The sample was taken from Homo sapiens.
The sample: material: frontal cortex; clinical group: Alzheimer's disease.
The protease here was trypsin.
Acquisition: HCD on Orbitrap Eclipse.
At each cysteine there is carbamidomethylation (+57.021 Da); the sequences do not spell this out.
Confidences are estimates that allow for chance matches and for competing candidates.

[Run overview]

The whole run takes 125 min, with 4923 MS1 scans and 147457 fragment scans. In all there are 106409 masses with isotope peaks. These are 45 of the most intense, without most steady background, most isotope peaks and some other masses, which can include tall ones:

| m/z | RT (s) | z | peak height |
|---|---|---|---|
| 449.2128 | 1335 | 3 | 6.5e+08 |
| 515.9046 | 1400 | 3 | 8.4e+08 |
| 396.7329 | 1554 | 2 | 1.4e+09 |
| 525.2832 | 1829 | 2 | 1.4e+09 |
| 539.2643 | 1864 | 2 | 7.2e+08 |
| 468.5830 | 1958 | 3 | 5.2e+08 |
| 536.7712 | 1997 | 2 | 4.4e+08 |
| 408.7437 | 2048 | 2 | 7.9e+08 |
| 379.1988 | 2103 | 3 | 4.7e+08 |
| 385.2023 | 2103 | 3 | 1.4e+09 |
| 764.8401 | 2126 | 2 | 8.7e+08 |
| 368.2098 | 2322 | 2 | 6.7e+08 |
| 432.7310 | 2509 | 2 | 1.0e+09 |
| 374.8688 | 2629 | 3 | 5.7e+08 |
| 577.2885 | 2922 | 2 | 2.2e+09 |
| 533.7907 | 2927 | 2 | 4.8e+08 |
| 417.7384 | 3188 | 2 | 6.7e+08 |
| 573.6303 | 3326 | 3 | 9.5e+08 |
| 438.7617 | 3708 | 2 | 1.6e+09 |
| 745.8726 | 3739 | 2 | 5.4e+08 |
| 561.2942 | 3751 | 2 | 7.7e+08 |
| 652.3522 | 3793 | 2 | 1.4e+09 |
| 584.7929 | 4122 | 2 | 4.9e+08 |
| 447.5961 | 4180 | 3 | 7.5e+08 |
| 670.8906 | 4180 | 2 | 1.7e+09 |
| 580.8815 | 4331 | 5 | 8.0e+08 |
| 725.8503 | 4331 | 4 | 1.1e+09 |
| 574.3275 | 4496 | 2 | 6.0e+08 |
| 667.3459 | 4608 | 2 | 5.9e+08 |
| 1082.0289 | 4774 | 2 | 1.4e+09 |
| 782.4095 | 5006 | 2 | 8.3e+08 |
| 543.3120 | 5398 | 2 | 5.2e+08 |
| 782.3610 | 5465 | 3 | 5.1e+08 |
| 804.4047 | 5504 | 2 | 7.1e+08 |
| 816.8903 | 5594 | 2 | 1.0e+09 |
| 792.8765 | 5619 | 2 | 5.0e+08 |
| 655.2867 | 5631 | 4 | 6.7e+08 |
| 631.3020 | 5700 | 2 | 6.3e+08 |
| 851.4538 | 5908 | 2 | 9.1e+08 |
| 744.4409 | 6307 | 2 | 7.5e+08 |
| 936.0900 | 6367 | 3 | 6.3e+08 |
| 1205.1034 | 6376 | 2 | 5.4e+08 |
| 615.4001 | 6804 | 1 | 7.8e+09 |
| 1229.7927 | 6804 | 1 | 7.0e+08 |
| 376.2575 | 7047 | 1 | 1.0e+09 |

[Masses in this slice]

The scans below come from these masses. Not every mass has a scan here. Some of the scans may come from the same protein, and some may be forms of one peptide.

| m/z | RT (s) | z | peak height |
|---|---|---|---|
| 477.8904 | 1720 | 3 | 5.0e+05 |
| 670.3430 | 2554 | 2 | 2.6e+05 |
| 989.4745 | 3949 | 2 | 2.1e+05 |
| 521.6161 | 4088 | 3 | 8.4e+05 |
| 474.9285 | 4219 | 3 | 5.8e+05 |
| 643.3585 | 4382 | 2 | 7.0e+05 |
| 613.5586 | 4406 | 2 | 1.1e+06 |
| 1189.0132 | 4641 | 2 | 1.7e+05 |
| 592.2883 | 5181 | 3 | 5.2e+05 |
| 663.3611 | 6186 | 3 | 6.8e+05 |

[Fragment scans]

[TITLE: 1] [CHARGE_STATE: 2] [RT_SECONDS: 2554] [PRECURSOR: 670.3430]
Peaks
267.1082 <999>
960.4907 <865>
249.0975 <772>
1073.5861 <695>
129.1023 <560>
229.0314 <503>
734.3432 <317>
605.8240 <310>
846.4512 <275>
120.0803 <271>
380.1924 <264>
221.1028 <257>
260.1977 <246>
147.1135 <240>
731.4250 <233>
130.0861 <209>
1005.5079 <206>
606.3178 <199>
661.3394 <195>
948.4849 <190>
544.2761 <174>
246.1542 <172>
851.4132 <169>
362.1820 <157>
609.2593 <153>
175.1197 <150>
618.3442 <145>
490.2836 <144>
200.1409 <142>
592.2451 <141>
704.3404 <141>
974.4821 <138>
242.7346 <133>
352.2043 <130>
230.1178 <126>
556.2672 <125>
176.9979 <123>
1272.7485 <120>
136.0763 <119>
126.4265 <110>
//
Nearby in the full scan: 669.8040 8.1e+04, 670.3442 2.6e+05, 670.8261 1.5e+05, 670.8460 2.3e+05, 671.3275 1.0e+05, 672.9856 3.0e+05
Rank 1: EHINDLQTELK (99%)
Assignments:
mz,ion
129.1023,y1-H2O
130.0861,y1-NH3
147.1135,y1
249.0975,b2-H2O
260.1977,y2
267.1082,b2
352.2043,a3
362.1820,b3-H2O
380.1924,b3
490.2836,y4
592.2451,b5-NH3
605.8240,y10++
609.2593,b5
618.3442,y5
661.3394,parent-H2O++
704.3404,b6-H2O
731.4250,y6
846.4512,y7
960.4907,y8
1073.5861,y9

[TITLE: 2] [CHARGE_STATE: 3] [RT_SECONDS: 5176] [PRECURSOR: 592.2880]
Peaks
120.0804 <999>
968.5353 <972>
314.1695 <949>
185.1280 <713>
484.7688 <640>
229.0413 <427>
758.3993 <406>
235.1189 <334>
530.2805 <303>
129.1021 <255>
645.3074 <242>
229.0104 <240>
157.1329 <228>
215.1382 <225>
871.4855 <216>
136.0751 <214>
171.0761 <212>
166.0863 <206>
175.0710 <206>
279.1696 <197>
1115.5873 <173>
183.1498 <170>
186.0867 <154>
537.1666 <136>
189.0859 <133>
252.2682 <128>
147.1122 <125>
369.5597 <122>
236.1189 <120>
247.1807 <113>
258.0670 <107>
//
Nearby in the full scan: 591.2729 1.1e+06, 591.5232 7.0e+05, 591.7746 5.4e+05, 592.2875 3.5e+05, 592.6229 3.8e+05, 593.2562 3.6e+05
Rank 1: DSSNNAAFPILDHFAR (90%)
Assignments:
mz,ion
120.0804,imm(F)
175.0710,a2
186.0867,internal NA
484.7688,y8++
530.2805,y4
645.3074,y5
758.3993,y6
871.4855,y7
968.5353,y8
1115.5873,y9

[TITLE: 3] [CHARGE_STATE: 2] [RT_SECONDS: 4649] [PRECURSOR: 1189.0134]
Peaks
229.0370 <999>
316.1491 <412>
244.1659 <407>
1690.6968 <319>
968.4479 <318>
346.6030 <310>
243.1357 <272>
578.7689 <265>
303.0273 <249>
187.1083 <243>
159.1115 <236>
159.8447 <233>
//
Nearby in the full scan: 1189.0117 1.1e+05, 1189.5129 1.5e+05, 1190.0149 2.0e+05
Rank 1: SVELEESSTDEDFFQSSTDPK (60%)
Assignments:
mz,ion
159.1115,a2
187.1083,b2
244.1659,y2
316.1491,b3
1690.6968,y15

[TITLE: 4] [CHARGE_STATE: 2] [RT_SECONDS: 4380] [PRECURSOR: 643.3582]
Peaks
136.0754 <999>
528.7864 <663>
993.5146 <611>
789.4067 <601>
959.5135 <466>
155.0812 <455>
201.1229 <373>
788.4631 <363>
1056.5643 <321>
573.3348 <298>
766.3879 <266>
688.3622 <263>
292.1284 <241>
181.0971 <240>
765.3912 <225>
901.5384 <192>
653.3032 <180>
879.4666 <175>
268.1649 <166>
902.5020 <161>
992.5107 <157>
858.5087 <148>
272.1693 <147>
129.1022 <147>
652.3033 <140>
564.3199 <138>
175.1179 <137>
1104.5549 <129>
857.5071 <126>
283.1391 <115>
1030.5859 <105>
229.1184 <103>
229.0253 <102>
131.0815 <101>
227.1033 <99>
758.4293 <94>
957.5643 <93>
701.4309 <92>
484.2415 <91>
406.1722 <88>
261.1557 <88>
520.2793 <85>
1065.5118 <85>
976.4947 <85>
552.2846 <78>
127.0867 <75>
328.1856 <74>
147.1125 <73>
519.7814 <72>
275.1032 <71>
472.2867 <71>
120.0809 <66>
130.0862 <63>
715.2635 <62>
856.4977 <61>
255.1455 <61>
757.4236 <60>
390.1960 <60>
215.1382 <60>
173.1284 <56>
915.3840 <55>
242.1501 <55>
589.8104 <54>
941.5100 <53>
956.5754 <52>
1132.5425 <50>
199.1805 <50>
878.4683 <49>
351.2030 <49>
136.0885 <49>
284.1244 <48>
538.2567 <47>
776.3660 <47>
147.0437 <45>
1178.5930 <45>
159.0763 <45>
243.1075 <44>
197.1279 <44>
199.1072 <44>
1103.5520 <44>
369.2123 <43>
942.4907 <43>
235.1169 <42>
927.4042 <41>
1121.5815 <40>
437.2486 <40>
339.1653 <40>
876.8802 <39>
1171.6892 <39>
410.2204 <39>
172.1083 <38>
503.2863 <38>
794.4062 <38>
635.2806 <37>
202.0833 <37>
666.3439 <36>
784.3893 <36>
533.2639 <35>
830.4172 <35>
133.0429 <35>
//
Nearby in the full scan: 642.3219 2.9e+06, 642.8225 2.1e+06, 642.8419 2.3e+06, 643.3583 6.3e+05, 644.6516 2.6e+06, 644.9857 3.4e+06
Rank 1: TGPELSQLTALR (90%)
Assignments:
mz,ion
131.0815,a2
159.0763,b2
175.1179,y1
564.3199,y10++
701.4309,y6
788.4631,y7
901.5384,y8
1030.5859,y9
Further peaks fit a co-eluting peptide: DIPGLTDTTVPR, 2+, precursor 642.84. Ions: b2 229.1184, y2 272.1693, y4 472.2867, y5 573.3348, y6 688.3622, y7 789.4067, y9 959.5135, y10 1056.5643

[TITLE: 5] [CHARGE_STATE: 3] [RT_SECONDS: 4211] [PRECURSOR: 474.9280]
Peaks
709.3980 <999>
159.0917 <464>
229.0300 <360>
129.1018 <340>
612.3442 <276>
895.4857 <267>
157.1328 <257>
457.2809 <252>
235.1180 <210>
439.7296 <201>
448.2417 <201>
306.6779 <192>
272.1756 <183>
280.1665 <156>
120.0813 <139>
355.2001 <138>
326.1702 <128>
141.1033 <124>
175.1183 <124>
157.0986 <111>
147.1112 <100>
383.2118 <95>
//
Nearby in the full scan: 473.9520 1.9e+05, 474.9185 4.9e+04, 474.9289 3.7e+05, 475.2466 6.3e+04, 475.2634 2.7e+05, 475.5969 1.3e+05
Rank 1: ETLAIWPHLSQK (90%)
Assignments:
mz,ion
129.1018,y1-H2O
147.1112,y1
159.0917,imm(W)
235.1180,internal PH
306.6779,y5++
326.1702,b3-H2O
355.2001,y6++
439.7296,y7-NH3++
448.2417,y7++
457.2809,y4-H2O
612.3442,y5
709.3980,y6
895.4857,y7

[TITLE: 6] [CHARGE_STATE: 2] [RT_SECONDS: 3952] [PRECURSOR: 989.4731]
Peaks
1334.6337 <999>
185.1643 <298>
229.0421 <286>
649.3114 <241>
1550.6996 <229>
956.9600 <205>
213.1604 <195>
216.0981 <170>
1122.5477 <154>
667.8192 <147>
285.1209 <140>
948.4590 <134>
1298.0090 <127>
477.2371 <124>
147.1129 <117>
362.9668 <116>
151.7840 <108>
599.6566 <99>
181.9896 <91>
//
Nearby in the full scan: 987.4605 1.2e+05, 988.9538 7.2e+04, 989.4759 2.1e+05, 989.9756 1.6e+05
Rank 1: VISQSEPDLSCITANTDK (90%)
Assignments:
mz,ion
147.1129,y1
185.1643,a2
213.1604,b2
216.0981,internal SQ
477.2371,y4
649.3114,y6
667.8192,y12++
1122.5477,y10
1334.6337,y12
1550.6996,y14

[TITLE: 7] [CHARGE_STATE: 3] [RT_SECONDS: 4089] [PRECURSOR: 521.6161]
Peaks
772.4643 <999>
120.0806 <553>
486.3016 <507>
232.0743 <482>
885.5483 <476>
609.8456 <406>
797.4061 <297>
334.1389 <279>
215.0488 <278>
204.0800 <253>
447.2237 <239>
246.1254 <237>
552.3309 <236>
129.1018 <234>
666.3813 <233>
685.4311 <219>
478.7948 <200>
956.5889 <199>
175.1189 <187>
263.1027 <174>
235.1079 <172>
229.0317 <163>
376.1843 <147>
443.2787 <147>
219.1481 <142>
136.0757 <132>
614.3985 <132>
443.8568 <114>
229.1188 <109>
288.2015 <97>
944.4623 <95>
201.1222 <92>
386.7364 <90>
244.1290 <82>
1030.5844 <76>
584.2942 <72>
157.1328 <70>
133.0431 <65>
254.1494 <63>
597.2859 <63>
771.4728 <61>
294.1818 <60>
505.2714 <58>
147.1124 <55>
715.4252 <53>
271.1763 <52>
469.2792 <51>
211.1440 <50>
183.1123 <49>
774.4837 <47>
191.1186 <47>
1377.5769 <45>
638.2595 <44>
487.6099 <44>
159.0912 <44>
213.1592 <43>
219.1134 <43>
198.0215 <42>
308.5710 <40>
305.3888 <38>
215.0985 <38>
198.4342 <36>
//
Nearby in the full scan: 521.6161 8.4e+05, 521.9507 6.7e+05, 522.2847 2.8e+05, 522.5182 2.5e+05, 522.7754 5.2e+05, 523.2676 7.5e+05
Rank 1: ACIDFAISAKPLTR (98%)
Assignments:
mz,ion
120.0806,imm(F)
133.0431,imm(C(cam))
175.1189,y1
183.1123,internal IS-H2O
191.1186,internal FA-CO
201.1222,internal IS
204.0800,a2
211.1440,internal PL
219.1134,internal FA
229.1188,internal ID
232.0743,b2
235.1079,internal DF-CO
263.1027,internal DF
334.1389,internal DFA
376.1843,internal IDF
386.7364,y7++
443.2787,y8++
447.2237,internal IDFA
469.2792,y4-NH3
478.7948,y9++
486.3016,y4
552.3309,y10++
609.8456,y11++
614.3985,y5
666.3813,y12++
685.4311,y6
772.4643,y7
885.5483,y8
956.5889,y9

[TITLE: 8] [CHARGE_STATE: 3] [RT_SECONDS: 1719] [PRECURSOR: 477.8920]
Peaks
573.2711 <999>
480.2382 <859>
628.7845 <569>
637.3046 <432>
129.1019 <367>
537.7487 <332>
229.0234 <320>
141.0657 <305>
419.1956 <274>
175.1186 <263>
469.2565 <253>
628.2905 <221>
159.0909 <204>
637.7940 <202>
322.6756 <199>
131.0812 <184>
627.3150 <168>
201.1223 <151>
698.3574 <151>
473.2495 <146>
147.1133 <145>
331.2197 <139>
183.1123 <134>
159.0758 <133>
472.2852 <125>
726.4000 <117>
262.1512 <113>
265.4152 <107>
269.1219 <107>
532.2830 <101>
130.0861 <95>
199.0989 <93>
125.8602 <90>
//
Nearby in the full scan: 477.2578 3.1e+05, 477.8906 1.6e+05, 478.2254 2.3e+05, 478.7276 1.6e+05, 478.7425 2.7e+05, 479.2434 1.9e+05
Rank 1: GTQADWESPERR (99%)
Assignments:
mz,ion
131.0812,a2
141.0657,b2-H2O
159.0758,b2
159.0909,imm(W)
175.1186,y1
269.1219,b3-H2O
322.6756,y5++
331.2197,y2
480.2382,y7++
537.7487,y8++
573.2711,y9++
627.3150,y5-NH3
628.2905,y10-H2O++
628.7845,y10-NH3++
637.3046,y10++

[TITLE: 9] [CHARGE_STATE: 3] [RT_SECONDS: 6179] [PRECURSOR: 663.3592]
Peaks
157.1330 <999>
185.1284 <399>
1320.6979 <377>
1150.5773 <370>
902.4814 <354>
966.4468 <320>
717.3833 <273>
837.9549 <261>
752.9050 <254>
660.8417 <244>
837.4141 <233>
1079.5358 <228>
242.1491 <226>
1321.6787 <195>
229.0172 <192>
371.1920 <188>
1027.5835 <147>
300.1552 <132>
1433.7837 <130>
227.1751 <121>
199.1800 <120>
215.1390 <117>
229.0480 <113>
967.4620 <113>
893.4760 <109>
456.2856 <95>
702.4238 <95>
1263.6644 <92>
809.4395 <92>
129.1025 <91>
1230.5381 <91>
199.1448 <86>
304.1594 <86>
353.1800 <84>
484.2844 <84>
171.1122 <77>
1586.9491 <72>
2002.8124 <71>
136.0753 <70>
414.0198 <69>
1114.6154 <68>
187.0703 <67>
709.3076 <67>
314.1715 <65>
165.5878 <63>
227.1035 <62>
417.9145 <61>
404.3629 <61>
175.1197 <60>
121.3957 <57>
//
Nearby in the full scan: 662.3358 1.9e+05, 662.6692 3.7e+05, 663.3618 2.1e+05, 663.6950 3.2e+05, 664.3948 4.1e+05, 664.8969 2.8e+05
Rank 1: AIEGLALGLALEKFEEER (99%)
Assignments:
mz,ion
157.1330,a2
171.1122,internal GL
175.1197,y1
185.1284,b2
187.0703,internal EG
242.1491,internal GLA
300.1552,internal IEG
304.1594,y2
314.1715,b3
353.1800,b4-H2O
371.1920,b4
456.2856,a5
484.2844,b5
660.8417,y11++
709.3076,y5
717.3833,y12++
752.9050,y13++
809.4395,y14++
837.4141,y6
837.9549,y15++
893.4760,y16-H2O++
902.4814,y16++
966.4468,y7
1079.5358,y8
1150.5773,y9
1263.6644,y10
1320.6979,y11
1433.7837,y12

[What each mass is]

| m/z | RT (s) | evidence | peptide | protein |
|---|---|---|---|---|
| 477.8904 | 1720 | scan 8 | GTQADWESPERR | CACNA1E |
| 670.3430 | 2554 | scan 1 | EHINDLQTELK | LMTK2 |
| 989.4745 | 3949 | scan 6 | VISQSEPDLSCITANTDK | CACNA1E |
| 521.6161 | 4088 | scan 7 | ACIDFAISAKPLTR | CACNA1E (or a close relative) |
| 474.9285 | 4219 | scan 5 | ETLAIWPHLSQK | CACNA1E |
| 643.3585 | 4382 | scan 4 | TGPELSQLTALR | LMTK2 |
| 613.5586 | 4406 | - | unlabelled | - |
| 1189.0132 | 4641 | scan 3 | SVELEESSTDEDFFQSSTDPK (uncertain) | LMTK2, if the peptide is right |
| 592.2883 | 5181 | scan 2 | DSSNNAAFPILDHFAR | LMTK2 |
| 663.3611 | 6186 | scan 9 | AIEGLALGLALEKFEEER | CACNA1E |

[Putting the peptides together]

- Scans 1, 2 and 4: 3 peptides of Serine/threonine-protein kinase LMTK2 (LMTK2, Q8IWU2). These scans cover residues 437-452, 582-593 and 740-750 of its 1503 residues. Scan 3 may belong here too.
- Scans 5, 6, 7, 8 and 9: 5 peptides of Voltage-dependent R-type calcium channel subunit alpha-1E (CACNA1E, Q15878). These scans cover residues 832-849, 1045-1062, 1445-1458, 1838-1849 and 2106-2117 of its 2313 residues. 1 of the peptides could also come from a close relative.